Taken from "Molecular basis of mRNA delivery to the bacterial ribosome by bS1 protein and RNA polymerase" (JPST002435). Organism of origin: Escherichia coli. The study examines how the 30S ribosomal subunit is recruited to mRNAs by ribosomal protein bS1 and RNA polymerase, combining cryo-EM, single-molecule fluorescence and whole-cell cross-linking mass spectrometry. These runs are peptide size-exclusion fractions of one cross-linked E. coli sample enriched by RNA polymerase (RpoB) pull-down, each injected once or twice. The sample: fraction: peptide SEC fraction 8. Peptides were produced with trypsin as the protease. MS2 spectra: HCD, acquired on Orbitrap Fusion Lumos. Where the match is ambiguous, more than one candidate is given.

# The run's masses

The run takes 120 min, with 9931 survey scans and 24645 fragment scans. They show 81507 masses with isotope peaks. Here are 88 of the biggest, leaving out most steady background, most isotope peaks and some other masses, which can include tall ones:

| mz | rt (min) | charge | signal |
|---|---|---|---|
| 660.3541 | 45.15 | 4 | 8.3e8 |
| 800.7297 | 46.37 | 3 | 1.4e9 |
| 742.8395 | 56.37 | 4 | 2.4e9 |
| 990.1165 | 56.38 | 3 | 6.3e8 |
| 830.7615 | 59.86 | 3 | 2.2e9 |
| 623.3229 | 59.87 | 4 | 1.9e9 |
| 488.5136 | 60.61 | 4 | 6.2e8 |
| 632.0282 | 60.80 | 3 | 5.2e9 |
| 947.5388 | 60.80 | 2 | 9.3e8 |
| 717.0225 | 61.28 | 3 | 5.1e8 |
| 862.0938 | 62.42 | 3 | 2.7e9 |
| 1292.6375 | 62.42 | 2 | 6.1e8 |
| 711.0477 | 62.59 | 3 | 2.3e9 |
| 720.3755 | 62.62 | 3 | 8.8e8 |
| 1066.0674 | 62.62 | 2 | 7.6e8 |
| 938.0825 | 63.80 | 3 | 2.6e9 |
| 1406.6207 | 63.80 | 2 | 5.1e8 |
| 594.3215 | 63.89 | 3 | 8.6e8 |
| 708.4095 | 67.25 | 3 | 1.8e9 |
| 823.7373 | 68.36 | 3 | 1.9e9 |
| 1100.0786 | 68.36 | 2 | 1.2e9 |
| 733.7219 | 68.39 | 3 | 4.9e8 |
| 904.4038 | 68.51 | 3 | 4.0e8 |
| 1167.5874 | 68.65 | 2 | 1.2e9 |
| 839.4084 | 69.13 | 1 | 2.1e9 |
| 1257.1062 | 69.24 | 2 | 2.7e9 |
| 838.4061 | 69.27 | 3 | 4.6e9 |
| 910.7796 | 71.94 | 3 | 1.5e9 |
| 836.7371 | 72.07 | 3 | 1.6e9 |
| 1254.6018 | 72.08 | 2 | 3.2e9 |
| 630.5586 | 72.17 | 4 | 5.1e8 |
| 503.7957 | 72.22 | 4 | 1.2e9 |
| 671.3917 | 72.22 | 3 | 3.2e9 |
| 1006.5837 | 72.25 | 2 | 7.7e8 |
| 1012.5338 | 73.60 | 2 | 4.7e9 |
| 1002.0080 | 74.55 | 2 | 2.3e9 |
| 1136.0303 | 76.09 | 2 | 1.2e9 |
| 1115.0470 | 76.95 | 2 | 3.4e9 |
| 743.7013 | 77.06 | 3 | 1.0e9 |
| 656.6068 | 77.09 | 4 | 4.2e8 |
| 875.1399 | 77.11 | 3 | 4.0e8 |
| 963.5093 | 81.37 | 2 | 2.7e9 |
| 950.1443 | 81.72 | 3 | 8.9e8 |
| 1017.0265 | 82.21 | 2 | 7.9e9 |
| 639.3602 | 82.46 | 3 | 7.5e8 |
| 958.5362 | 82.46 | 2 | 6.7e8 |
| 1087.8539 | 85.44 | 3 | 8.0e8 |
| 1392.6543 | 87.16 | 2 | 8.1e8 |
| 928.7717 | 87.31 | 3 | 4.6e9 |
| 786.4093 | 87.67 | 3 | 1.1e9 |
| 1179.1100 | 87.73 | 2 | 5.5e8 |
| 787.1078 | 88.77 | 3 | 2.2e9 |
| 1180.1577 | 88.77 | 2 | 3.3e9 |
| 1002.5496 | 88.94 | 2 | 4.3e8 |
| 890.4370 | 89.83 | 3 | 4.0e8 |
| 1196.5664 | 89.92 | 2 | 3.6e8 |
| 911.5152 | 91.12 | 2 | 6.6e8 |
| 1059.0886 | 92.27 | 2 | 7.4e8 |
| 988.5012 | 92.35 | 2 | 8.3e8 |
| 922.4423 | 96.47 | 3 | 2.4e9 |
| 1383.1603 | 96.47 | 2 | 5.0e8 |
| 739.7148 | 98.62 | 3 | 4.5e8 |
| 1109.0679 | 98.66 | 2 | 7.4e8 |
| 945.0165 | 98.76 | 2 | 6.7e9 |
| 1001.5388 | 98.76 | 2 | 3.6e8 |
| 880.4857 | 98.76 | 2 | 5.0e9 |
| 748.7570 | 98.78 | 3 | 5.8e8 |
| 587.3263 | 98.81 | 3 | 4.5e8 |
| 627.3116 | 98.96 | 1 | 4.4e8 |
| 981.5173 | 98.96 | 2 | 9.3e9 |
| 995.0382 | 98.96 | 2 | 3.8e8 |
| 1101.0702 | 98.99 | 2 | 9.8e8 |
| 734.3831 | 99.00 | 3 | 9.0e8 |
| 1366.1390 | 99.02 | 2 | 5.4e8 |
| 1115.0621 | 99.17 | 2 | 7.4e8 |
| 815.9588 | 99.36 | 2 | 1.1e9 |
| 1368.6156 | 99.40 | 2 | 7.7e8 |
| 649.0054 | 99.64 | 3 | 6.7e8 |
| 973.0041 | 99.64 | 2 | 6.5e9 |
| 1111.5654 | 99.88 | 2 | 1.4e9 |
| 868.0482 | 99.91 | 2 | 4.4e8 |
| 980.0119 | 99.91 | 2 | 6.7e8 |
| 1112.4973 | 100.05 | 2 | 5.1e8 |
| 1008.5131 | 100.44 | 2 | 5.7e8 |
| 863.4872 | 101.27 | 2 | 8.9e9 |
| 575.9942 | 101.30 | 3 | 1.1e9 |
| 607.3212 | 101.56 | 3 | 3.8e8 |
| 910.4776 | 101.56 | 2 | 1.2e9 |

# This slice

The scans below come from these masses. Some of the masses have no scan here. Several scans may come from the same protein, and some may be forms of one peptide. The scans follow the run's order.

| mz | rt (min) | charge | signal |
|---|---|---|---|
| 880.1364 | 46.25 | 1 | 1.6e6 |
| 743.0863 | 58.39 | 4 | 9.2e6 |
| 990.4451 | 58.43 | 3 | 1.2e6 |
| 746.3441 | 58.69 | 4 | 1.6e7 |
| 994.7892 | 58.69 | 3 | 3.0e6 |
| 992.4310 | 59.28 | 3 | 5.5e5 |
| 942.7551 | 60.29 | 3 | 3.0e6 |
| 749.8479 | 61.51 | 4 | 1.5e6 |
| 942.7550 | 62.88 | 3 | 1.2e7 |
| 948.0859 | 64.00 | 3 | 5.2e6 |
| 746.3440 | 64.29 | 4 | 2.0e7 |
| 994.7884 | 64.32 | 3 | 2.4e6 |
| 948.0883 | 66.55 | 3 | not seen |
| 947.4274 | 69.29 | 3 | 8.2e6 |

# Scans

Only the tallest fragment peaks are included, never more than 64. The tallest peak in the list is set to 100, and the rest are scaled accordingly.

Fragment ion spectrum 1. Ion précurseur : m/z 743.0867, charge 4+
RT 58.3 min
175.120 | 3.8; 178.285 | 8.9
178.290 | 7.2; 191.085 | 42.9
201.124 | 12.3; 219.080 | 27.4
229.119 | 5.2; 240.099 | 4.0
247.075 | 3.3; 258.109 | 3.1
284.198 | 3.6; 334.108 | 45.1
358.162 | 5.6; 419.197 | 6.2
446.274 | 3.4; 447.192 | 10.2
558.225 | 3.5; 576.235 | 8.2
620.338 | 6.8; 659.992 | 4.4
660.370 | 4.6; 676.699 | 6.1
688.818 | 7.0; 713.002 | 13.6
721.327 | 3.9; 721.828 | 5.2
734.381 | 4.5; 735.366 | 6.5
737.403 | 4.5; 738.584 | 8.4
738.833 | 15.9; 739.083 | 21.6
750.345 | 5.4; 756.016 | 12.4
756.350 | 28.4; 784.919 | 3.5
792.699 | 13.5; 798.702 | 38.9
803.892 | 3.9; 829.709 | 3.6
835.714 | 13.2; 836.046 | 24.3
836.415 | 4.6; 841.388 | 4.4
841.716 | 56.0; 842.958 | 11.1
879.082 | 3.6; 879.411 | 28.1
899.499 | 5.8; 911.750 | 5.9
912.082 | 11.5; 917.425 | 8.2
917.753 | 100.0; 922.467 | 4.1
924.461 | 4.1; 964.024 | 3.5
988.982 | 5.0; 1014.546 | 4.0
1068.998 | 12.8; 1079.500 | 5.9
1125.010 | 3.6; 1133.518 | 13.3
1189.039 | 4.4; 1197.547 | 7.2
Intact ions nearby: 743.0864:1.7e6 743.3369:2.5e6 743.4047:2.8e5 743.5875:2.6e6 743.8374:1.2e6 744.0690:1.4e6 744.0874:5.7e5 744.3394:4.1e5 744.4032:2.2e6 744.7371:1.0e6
Labelled peaks: 175.12 y1, 191.09 a2, 201.12 internal-DL-CO, 219.08 b2, 229.12 internal-DL, 240.10 internal-EQ-H2O, 247.08 internal-MD, 258.11 internal-EQ, 334.11 b3, 358.16 internal-DLE, 419.20 a4, 447.19 b4, 558.23 b5-H2O, 576.24 b5, 620.34 y5, 713.00 y17³⁺, 721.33 y23⁴⁺, 735.37 y6, 738.58 precursor-H2O⁴⁺, 738.83 precursor-NH3⁴⁺, 739.08 precursor-NH3⁴⁺ isotope, 756.02 y18³⁺, 756.35 y18³⁺ isotope, 798.70 y19³⁺, 803.89 y13²⁺, 836.42 y7, 841.72 y20³⁺, 879.41 y21³⁺, 917.75 y22³⁺, 924.46 y15²⁺, 988.98 y16²⁺, 1069.00 y17²⁺, 1079.50 y9, 1125.01 y18-NH3²⁺, 1133.52 y18²⁺, 1189.04 y19-NH3²⁺, 1197.55 y19²⁺
Proposed peptides:
#1 SMDLEQEC(cam)EQLREELNETN(deam)SETKR: 95%

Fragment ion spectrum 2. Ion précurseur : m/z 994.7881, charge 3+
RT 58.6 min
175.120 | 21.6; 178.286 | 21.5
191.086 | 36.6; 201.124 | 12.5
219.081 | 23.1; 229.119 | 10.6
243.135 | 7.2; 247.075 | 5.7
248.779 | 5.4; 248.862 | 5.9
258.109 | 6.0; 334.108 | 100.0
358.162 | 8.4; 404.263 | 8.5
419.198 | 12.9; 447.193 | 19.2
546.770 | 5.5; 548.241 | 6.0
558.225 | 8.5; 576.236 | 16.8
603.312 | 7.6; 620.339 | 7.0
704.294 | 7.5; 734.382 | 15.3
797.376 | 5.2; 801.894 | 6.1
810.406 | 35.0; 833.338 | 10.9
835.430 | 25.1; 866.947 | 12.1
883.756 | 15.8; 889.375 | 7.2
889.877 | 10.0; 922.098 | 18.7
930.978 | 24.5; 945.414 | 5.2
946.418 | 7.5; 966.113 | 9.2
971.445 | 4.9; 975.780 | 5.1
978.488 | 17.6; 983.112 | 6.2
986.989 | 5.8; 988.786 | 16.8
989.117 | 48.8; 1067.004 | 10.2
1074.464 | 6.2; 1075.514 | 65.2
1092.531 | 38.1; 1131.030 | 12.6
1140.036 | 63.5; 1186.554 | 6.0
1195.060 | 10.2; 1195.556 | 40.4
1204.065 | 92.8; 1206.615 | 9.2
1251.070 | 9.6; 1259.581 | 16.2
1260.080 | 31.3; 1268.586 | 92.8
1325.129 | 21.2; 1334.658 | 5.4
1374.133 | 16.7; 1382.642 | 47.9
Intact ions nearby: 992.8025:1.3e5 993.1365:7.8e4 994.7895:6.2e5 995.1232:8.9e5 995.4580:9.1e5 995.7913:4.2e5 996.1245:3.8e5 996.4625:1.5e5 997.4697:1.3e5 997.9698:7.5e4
Compared with scan 1, the neutral mass is about 13.02 Da heavier. The peaks in common include that scan's b2, b3, b4, b5, y1 and y5. Shifted by that mass, divided by the ion's charge: scan 1's y9 to 1092.53, y13²⁺ to 810.41, y15²⁺ to 930.98, y17²⁺ to 1075.51, y18²⁺ to 1140.04.
Labelled peaks: 175.12 y1, 191.09 a2, 201.12 internal-DL-CO, 219.08 b2, 229.12 internal-DL, 243.14 internal-LE, 247.08 internal-MD, 258.11 internal-EQ, 334.11 b3, 358.16 internal-DLE, 404.26 y3, 419.20 a4, 447.19 b4, 546.77 y9²⁺, 548.24 a5, 558.23 b5-H2O, 576.24 b5, 603.31 y10²⁺, 620.34 y5, 704.29 b6, 734.38 y6, 801.89 y13-NH3²⁺, 810.41 y13²⁺, 833.34 b7, 835.43 y7, 866.95 y14²⁺, 883.76 y21³⁺, 889.38 b14²⁺, 889.88 b14²⁺ isotope, 922.10 y22³⁺, 930.98 y15²⁺, 978.49 y8, 986.99 y16-NH3²⁺, 988.79 precursor-H2O³⁺, 989.12 precursor-NH3³⁺, 1067.00 y17-NH3²⁺, 1074.46 b17²⁺, 1075.51 y17²⁺, 1092.53 y9, 1131.03 y18-H2O²⁺, 1140.04 y18²⁺, 1195.06 y19-H2O²⁺, 1195.56 y19-NH3²⁺, 1204.07 y19²⁺, 1259.58 y20-H2O²⁺, 1260.08 y20-NH3²⁺, 1268.59 y20²⁺, 1325.13 y21²⁺, 1334.66 y11, 1374.13 y22-NH3²⁺, 1382.64 y22²⁺
Proposed peptides:
#1 SMDLEQEC(cam)EQLREELNE(me)TNSETKR: 90%

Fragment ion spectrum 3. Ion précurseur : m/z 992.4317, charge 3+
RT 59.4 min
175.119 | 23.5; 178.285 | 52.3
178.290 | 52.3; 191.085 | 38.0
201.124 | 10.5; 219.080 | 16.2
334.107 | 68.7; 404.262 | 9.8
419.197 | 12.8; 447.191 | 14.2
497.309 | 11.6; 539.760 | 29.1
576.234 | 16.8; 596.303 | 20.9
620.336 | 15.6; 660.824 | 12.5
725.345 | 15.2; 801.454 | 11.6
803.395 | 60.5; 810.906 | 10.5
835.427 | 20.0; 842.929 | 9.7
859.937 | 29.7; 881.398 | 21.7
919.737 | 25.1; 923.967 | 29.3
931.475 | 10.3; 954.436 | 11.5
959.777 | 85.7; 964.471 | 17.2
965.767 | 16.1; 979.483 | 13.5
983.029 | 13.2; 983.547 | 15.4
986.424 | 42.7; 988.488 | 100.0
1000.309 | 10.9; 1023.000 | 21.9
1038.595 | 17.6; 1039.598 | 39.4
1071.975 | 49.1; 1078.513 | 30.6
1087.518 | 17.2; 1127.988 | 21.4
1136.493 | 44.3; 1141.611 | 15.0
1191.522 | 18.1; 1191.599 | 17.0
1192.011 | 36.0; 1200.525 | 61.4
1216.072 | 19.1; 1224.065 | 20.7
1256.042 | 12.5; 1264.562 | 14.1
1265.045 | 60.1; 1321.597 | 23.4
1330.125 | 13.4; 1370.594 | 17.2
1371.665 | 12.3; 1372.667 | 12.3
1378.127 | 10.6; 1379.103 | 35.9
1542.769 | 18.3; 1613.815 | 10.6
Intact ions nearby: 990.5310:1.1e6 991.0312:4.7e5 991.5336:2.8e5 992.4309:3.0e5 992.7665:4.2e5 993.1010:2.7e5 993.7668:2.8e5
Relative to scan 2, this peptide measures about 7.07 Da lighter. Shared peaks include that scan's y1, y3, y5 and y7.
Labelled peaks: 175.12 y1, 404.26 y3, 539.76 y9²⁺, 596.30 y10²⁺, 620.34 y5, 660.82 y11²⁺, 725.35 y12²⁺, 803.40 y13²⁺, 835.43 y7, 859.94 y14²⁺, 923.97 y15²⁺, 964.47 y8, 979.48 y16-H2O²⁺, 986.42 precursor-H2O³⁺, 988.49 y16²⁺, 1078.51 y9, 1191.60 y10
Proposed peptides:
#1 SM(ox)DLEQEC(triox)EQLREELNETNSETKR: 80%

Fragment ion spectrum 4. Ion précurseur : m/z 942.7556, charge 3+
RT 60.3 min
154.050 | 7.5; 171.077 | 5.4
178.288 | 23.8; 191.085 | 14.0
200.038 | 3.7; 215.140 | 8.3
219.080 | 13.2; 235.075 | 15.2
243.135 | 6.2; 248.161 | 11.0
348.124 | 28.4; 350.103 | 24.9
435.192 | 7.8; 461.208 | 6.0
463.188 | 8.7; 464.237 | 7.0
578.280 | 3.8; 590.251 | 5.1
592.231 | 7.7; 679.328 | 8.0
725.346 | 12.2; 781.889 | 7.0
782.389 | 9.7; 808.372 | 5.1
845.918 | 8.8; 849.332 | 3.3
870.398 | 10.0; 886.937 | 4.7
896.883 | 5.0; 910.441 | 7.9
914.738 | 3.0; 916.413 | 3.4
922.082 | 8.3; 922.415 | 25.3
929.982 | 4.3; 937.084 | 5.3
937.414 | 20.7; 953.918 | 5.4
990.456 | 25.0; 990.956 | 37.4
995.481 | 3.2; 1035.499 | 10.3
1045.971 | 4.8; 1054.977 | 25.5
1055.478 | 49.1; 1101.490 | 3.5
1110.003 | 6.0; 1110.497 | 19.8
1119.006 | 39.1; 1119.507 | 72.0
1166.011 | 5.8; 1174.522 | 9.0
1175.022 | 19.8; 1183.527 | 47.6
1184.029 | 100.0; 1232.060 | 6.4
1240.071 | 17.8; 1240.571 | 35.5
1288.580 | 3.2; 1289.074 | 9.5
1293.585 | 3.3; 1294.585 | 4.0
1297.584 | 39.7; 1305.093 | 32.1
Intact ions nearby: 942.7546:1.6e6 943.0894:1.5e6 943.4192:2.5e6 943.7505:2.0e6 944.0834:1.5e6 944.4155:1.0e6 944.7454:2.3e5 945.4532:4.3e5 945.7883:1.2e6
Labelled peaks: -
Proposed peptides: not identified

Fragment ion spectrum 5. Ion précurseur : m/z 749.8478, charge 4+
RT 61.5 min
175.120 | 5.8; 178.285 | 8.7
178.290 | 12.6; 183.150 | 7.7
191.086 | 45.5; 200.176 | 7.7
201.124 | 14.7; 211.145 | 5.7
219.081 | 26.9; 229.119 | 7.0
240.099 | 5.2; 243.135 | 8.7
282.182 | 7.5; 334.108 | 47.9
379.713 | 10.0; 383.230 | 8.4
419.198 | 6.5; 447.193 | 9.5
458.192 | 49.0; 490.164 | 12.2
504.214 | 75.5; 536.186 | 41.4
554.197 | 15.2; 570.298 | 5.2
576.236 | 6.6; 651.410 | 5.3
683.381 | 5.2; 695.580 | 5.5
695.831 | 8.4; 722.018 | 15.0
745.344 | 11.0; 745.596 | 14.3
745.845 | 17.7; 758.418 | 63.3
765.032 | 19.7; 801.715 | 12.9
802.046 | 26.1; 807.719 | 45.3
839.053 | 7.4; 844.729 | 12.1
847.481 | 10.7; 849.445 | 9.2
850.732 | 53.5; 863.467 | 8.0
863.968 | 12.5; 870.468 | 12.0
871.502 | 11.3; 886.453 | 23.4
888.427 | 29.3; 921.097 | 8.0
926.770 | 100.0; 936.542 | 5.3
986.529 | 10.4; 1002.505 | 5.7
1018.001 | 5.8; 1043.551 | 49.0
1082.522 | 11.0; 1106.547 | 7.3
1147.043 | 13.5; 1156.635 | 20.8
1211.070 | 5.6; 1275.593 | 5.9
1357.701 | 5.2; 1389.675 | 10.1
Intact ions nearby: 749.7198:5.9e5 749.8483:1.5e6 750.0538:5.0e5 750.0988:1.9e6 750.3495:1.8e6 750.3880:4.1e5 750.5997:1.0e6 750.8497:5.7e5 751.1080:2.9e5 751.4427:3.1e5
Labelled peaks: -
Proposed peptides: no reliable match

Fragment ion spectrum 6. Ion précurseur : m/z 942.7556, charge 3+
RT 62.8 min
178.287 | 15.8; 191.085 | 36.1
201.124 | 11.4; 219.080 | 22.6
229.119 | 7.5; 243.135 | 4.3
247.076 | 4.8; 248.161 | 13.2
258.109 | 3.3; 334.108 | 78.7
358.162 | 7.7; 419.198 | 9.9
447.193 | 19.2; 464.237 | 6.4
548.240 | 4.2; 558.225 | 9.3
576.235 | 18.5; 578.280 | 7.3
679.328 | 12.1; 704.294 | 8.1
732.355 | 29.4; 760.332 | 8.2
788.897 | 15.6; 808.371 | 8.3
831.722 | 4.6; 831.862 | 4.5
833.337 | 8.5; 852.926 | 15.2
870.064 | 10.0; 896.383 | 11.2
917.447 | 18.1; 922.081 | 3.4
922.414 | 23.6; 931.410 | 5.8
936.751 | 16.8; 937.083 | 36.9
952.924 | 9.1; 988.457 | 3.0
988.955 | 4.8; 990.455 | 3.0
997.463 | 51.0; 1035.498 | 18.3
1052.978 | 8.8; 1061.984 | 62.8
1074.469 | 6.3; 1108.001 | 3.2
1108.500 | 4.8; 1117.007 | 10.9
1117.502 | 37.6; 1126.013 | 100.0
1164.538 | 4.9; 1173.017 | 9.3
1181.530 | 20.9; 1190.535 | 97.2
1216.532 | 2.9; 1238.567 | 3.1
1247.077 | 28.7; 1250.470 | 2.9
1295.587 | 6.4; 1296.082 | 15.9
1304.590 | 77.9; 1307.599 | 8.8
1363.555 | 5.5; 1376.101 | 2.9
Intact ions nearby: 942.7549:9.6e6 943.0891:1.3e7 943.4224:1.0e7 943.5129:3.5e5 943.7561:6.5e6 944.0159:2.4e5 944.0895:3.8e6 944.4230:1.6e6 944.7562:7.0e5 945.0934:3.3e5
Relative to scan 2, the neutral mass is about 156.10 Da lighter. Shared peaks include scan 2's b2, b3, b4, b5, b6, b7 and b17²⁺. Moved by the same mass, divided by the ion's charge: scan 2's y3 to 248.16 (y2 here), y5 to 464.24 (y4 here), y6 to 578.28 (y5 here), y7 to 679.33 (y6 here), y13²⁺ to 732.36 (y12²⁺ here).
Labelled peaks: 191.09 a2, 201.12 internal-DL-CO, 219.08 b2, 229.12 internal-DL, 243.14 internal-LE, 247.08 internal-MD, 248.16 y2, 258.11 internal-EQ, 334.11 b3, 358.16 internal-DLE, 419.20 a4, 447.19 b4, 464.24 y4, 548.24 a5, 558.23 b5-H2O, 576.24 b5, 578.28 y5, 679.33 y6, 704.29 b6, 732.36 y12²⁺, 760.33 b12²⁺, 788.90 y13²⁺, 808.37 y7, 831.72 y20³⁺, 831.86 b13²⁺, 833.34 b7, 852.93 y14²⁺, 870.06 y21³⁺, 896.38 b14²⁺, 917.45 y15²⁺, 922.41 y8, 936.75 precursor-H2O³⁺, 937.08 precursor-NH3³⁺, 952.92 b15²⁺, 988.46 y16-H2O²⁺, 988.96 y16-NH3²⁺, 997.46 y16²⁺, 1035.50 y9, 1052.98 y17-H2O²⁺, 1061.98 y17²⁺, 1074.47 b17²⁺, 1117.01 y18-H2O²⁺, 1117.50 y18-NH3²⁺, 1126.01 y18²⁺, 1164.54 y10, 1173.02 b19-H2O²⁺, 1181.53 y19-H2O²⁺, 1190.54 y19²⁺, 1216.53 b20-H2O²⁺, 1238.57 y20-NH3²⁺, 1247.08 y20²⁺, 1250.47 b10, 1295.59 y21-H2O²⁺, 1296.08 y21-NH3²⁺, 1304.59 y21²⁺, 1307.60 y11, 1363.56 b11
Proposed peptides:
#1 SMDLEQEC(cam)EQLRE(me)ELNETNSETK: 85%

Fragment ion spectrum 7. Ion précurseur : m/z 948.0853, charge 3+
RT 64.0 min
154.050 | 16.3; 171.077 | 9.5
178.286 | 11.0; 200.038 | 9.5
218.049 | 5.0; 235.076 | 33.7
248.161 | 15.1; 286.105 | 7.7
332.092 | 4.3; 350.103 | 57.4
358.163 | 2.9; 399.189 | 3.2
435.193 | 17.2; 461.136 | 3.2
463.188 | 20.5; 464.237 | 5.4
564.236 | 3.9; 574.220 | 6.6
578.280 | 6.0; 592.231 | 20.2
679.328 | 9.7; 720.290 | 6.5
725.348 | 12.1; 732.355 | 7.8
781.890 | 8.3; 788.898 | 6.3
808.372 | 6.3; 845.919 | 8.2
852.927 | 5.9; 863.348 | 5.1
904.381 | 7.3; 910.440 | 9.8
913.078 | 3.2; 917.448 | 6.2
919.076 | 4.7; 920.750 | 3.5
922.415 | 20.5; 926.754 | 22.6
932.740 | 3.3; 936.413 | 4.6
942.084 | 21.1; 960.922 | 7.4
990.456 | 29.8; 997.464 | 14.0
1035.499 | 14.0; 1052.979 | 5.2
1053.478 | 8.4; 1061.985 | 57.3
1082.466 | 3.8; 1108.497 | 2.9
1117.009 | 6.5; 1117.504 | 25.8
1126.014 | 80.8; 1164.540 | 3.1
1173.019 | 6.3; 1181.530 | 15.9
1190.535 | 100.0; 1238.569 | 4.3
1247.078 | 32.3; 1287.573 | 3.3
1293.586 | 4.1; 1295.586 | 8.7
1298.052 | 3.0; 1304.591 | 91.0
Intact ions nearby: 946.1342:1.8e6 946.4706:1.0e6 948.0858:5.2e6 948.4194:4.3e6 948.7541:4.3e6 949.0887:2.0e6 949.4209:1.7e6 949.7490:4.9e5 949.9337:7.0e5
Relative to scan 6, this peptide measures about 15.99 Da heavier. Shared peaks include scan 6's y8, y9, y10, y17²⁺, y18²⁺, y19²⁺, y20²⁺ and y21²⁺. Moved by the same mass: that scan's b2 to 235.08, b3 to 350.10, b4 to 463.19, b5 to 592.23, b6 to 720.29.
Labelled peaks: 171.08 b2-CH4SO, 235.08 b2, 248.16 y2, 286.11 b3-CH4SO, 332.09 b3-H2O, 350.10 b3, 358.16 internal-DLE, 399.19 b4-CH4SO, 435.19 a4, 463.19 b4, 464.24 y4, 564.24 a5, 574.22 b5-H2O, 578.28 y5, 592.23 b5, 679.33 y6, 720.29 b6, 725.35 y12²⁺, 781.89 y13²⁺, 808.37 y7, 845.92 y14²⁺, 863.35 b7, 904.38 b14²⁺, 910.44 y15²⁺, 919.08 y22³⁺, 922.42 y8, 926.75 precursor-CH4SO³⁺, 942.08 precursor-H2O³⁺, 960.92 b15²⁺, 990.46 y16²⁺, 1035.50 y9, 1052.98 y17-H2O²⁺, 1053.48 y17-NH3²⁺, 1061.99 y17²⁺, 1082.47 b17²⁺, 1117.01 y18-H2O²⁺, 1117.50 y18-NH3²⁺, 1126.01 y18²⁺, 1164.54 y10, 1181.53 y19-H2O²⁺, 1190.54 y19²⁺, 1238.57 y20-NH3²⁺, 1247.08 y20²⁺, 1293.59 y11, 1295.59 y21-H2O²⁺, 1298.05 b21²⁺, 1304.59 y21²⁺
Proposed peptides:
#1 SM(ox)DLEQE(me)C(cam)EQLREELNETNSETK: 75%
#2 SM(ox)DLEQEC(cam)EQLR(me)EELNETNSETK: 5%
#3 SM(ox)DLEQEC(cam)E(me)QLREELNETNSETK: 5%
Positional isomers that this scan does not fully resolve.

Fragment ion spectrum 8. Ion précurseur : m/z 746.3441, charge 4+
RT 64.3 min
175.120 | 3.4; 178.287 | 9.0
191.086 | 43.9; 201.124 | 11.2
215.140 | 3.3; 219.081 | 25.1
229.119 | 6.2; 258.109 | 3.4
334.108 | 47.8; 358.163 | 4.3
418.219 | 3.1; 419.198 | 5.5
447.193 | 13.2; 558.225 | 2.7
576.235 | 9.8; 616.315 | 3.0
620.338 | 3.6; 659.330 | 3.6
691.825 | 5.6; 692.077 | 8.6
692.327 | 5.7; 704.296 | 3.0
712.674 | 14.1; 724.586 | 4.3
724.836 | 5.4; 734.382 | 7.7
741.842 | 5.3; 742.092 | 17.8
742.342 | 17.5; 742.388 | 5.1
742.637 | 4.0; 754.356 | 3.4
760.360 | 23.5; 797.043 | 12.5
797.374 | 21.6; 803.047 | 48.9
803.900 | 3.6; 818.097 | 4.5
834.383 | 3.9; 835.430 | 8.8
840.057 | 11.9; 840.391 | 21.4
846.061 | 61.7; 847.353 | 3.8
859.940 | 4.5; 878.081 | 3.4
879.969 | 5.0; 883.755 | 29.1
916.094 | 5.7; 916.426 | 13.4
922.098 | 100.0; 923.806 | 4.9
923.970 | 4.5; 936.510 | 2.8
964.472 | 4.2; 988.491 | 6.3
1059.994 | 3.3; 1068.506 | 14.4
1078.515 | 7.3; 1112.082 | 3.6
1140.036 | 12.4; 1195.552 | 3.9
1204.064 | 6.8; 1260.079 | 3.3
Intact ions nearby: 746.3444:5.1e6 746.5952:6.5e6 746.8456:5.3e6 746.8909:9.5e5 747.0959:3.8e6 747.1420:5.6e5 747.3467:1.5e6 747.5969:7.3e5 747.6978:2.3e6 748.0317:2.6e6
The same neutral mass as scan 2, in a different charge state, but 6 min later. A modification may sit on another residue here, which would move the fragments between the two sites. Shared peaks include that scan's y1, y5, y6, y7, y18²⁺, y19²⁺, y21³⁺ and y22³⁺.
Labelled peaks: 175.12 y1, 191.09 a2, 201.12 internal-DL-CO, 219.08 b2, 229.12 internal-DL, 258.11 internal-EQ, 334.11 b3, 358.16 internal-DLE, 418.22 y7²⁺, 419.20 a4, 447.19 b4, 558.23 b5-H2O, 576.24 b5, 616.32 y15³⁺, 620.34 y5, 659.33 y16³⁺, 691.83 y22⁴⁺, 692.08 y22⁴⁺ isotope, 692.33 y22⁴⁺ 2nd isotope, 704.30 b6, 712.67 y17³⁺, 724.59 y23⁴⁺, 724.84 y23⁴⁺ isotope, 734.38 y6, 741.84 precursor-H2O⁴⁺, 742.09 precursor-NH3⁴⁺, 742.34 precursor-NH3⁴⁺ isotope, 760.36 y18³⁺, 803.05 y19³⁺, 835.43 y7, 846.06 y20³⁺, 847.35 b7, 859.94 y14²⁺, 883.76 y21³⁺, 922.10 y22³⁺, 923.97 y15²⁺, 964.47 y8, 988.49 y16²⁺, 1059.99 y17-NH3²⁺, 1068.51 y17²⁺, 1078.52 y9, 1140.04 y18²⁺, 1195.55 y19-NH3²⁺, 1204.06 y19²⁺, 1260.08 y20-NH3²⁺
Proposed peptides:
#1 SMDLEQE(me)C(cam)EQLREELNETNSETKR: 90%

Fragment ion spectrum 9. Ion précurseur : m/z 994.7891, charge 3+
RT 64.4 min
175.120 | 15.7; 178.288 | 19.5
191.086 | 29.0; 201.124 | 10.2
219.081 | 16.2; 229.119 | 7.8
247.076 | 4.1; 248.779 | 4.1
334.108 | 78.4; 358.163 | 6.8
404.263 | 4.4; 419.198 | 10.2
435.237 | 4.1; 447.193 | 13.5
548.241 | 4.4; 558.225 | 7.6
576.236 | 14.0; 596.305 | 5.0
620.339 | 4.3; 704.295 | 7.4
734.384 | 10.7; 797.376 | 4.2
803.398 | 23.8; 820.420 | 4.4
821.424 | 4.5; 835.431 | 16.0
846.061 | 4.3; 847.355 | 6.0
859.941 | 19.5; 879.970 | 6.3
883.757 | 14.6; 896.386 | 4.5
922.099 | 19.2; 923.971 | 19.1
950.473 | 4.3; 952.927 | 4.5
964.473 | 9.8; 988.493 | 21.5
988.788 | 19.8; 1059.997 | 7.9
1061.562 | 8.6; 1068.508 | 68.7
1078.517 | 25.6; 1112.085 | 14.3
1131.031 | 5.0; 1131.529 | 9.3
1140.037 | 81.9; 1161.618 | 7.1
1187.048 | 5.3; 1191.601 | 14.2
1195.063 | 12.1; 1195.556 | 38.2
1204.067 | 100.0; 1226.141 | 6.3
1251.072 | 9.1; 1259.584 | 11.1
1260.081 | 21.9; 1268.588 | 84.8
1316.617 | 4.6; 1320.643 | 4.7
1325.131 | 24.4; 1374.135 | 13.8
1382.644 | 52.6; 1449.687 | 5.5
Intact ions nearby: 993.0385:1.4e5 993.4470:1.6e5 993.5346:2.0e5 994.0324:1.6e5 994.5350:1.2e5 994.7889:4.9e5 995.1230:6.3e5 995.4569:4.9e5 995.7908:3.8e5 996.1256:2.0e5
Same neutral mass as scan 8, at another charge and at about the same time. Shared peaks include scan 8's y14²⁺, y15²⁺, y16²⁺, y17²⁺, y18²⁺, y19²⁺, y21³⁺ and y22³⁺.
Labelled peaks: 175.12 y1, 191.09 a2, 201.12 internal-DL-CO, 219.08 b2, 229.12 internal-DL, 247.08 internal-MD, 334.11 b3, 358.16 internal-DLE, 404.26 y3, 419.20 a4, 447.19 b4, 548.24 a5, 558.23 b5-H2O, 576.24 b5, 596.31 y10²⁺, 620.34 y5, 704.30 b6, 734.38 y6, 803.40 y13²⁺, 835.43 y7, 847.36 b7, 859.94 y14²⁺, 883.76 y21³⁺, 896.39 b14²⁺, 922.10 y22³⁺, 923.97 y15²⁺, 952.93 b15²⁺, 964.47 y8, 988.49 y16²⁺, 988.79 precursor-H2O³⁺, 1060.00 y17-NH3²⁺, 1068.51 y17²⁺, 1078.52 y9, 1131.03 y18-H2O²⁺, 1131.53 y18-NH3²⁺, 1140.04 y18²⁺, 1191.60 y10, 1195.06 y19-H2O²⁺, 1195.56 y19-NH3²⁺, 1204.07 y19²⁺, 1259.58 y20-H2O²⁺, 1260.08 y20-NH3²⁺, 1268.59 y20²⁺, 1316.62 y21-NH3²⁺, 1320.64 y11, 1325.13 y21²⁺, 1374.14 y22-NH3²⁺, 1382.64 y22²⁺, 1449.69 y12
Proposed peptides:
#1 SMDLEQE(me)C(cam)EQLREELNETNSETKR: 90%

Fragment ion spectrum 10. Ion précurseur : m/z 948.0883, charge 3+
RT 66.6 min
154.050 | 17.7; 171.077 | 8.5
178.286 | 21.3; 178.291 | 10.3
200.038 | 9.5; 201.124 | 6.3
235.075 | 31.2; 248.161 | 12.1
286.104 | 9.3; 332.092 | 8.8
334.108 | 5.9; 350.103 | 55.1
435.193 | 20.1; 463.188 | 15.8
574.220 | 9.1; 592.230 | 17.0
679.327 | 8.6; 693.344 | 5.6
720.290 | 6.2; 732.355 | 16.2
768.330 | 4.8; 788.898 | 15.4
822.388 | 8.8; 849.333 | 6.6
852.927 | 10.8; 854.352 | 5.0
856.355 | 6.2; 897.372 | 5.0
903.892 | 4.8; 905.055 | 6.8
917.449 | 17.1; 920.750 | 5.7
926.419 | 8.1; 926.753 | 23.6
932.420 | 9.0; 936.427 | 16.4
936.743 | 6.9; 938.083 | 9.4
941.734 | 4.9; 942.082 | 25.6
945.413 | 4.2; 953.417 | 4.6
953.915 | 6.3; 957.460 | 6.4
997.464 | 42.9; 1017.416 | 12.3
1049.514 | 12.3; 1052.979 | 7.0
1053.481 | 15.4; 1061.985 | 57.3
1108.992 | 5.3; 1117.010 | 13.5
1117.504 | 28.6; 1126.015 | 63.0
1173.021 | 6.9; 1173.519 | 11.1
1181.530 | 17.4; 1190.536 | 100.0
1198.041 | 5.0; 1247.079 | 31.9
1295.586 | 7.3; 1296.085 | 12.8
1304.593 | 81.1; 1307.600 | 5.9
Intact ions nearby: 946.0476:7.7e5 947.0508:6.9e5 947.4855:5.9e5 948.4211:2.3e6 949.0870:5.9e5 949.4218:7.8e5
Labelled peaks: 171.08 b2-CH4SO, 235.08 b2, 248.16 y2, 286.10 b3-CH4SO, 332.09 b3-H2O, 350.10 b3, 435.19 a4, 463.19 b4, 574.22 b5-H2O, 592.23 b5, 693.34 y6, 720.29 b6, 732.36 y12²⁺, 768.33 b12²⁺, 788.90 y13²⁺, 822.39 y7, 849.33 b7, 852.93 y14²⁺, 897.37 b14²⁺, 917.45 y15²⁺, 926.75 precursor-CH4SO³⁺, 936.43 y8, 942.08 precursor-H2O³⁺, 953.92 b15²⁺, 997.46 y16²⁺, 1049.51 y9, 1052.98 y17-H2O²⁺, 1053.48 y17-NH3²⁺, 1061.99 y17²⁺, 1117.01 y18-H2O²⁺, 1117.50 y18-NH3²⁺, 1126.02 y18²⁺, 1181.53 y19-H2O²⁺, 1190.54 y19²⁺, 1247.08 y20²⁺, 1295.59 y21-H2O²⁺, 1296.09 y21-NH3²⁺, 1304.59 y21²⁺, 1307.60 y11
Proposed peptides:
#1 SM(ox)DLEQEC(cam)EQLREELNETNSE(me)TK: 45%
#2 SM(ox)DLEQEC(cam)EQLREELNE(me)TNSETK: 40%
Positional isomers that this scan does not fully resolve.

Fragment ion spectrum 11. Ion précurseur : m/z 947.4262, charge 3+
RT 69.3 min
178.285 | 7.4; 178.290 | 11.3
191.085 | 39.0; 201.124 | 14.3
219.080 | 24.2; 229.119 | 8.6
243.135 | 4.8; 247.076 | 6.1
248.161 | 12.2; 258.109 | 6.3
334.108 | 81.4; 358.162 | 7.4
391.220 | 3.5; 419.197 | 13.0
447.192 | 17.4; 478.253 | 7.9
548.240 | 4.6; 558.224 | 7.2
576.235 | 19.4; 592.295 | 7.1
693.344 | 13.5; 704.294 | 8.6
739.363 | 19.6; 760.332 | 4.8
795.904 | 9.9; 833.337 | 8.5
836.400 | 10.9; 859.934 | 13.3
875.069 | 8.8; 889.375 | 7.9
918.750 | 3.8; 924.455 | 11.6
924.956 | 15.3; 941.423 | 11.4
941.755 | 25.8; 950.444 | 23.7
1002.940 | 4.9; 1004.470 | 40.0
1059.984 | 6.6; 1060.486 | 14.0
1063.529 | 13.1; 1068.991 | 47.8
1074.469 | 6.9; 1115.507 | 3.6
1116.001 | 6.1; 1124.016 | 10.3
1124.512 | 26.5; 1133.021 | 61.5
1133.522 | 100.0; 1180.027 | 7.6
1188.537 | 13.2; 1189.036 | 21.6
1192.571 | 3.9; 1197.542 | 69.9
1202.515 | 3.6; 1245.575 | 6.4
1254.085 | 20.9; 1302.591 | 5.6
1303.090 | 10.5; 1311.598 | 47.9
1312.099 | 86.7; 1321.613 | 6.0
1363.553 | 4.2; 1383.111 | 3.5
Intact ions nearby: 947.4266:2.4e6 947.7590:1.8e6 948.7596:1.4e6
Compared with scan 6, the neutral mass is about 14.01 Da heavier. Shared peaks include that scan's b4, b5, b6, b7, b11, b12²⁺, b17²⁺ and y2. Shifted by that mass, divided by the ion's charge: scan 6's y4 to 478.25, y5 to 592.30, y6 to 693.34, y11 to 1321.61, y12²⁺ to 739.36.
Labelled peaks: 191.09 a2, 201.12 internal-DL-CO, 219.08 b2, 229.12 internal-DL, 243.14 internal-LE, 247.08 internal-MD, 248.16 y2, 258.11 internal-EQ, 334.11 b3, 358.16 internal-DLE, 391.22 y3, 419.20 a4, 447.19 b4, 478.25 y4, 548.24 a5, 558.22 b5-H2O, 576.24 b5, 592.30 y5, 693.34 y6, 704.29 b6, 739.36 y12²⁺, 760.33 b12²⁺, 795.90 y13²⁺, 833.34 b7, 836.40 y7, 859.93 y14²⁺, 889.38 b14²⁺, 924.46 y15²⁺, 924.96 y15²⁺ isotope, 941.42 precursor-H2O³⁺, 941.76 precursor-NH3³⁺, 950.44 y8, 1002.94 b16²⁺, 1004.47 y16²⁺, 1059.98 y17-H2O²⁺, 1060.49 y17-NH3²⁺, 1063.53 y9, 1068.99 y17²⁺, 1074.47 b17²⁺, 1124.02 y18-H2O²⁺, 1124.51 y18-NH3²⁺, 1133.02 y18²⁺, 1133.52 y18²⁺ isotope, 1188.54 y19-H2O²⁺, 1189.04 y19-NH3²⁺, 1192.57 y10, 1197.54 y19²⁺, 1245.58 y20-NH3²⁺, 1254.09 y20²⁺, 1302.59 y21-H2O²⁺, 1303.09 y21-NH3²⁺, 1311.60 y21²⁺, 1312.10 y21²⁺ isotope, 1321.61 y11, 1363.55 b11
Proposed peptides:
#1 SMDLEQEC(cam)EQLREELNE(me)TNSE(me)TK: 90%

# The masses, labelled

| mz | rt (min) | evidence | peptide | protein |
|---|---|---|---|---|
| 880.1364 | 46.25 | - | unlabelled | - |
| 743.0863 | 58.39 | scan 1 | SMDLEQEC(cam)EQLREELNETN(deam)SETKR | rpoC |
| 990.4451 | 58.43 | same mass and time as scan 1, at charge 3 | SMDLEQEC(cam)EQLREELNETN(deam)SETKR | rpoC |
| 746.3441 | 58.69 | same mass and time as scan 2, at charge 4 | SMDLEQEC(cam)EQLREELNE(me)TNSETKR | rpoC |
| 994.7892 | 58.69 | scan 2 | SMDLEQEC(cam)EQLREELNE(me)TNSETKR | rpoC |
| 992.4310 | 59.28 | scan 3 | SM(ox)DLEQEC(triox)EQLREELNETNSETKR (uncertain) | rpoC, if the peptide is right |
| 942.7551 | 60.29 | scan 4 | unlabelled | - |
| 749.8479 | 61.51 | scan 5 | unlabelled | - |
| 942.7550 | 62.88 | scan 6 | SMDLEQEC(cam)EQLRE(me)ELNETNSETK | rpoC |
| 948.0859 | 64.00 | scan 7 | SM(ox)DLEQE(me)C(cam)EQLREELNETNSETK (site uncertain) | rpoC |
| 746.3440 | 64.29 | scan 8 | SMDLEQE(me)C(cam)EQLREELNETNSETKR | rpoC |
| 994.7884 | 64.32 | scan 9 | SMDLEQE(me)C(cam)EQLREELNETNSETKR | rpoC |
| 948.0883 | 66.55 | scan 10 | SM(ox)DLEQEC(cam)EQLREELNETNSE(me)TK (site uncertain) | rpoC |
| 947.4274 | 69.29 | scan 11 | SMDLEQEC(cam)EQLREELNE(me)TNSE(me)TK | rpoC |

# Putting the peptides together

- Scans 1, 2, 6, 7, 8, 9, 10 and 11: 2 peptides of DNA-directed RNA polymerase subunit beta' (rpoC, P0A8T8). These scans cover residues 191-214 of its 1407 residues. Scan 3 may belong here too.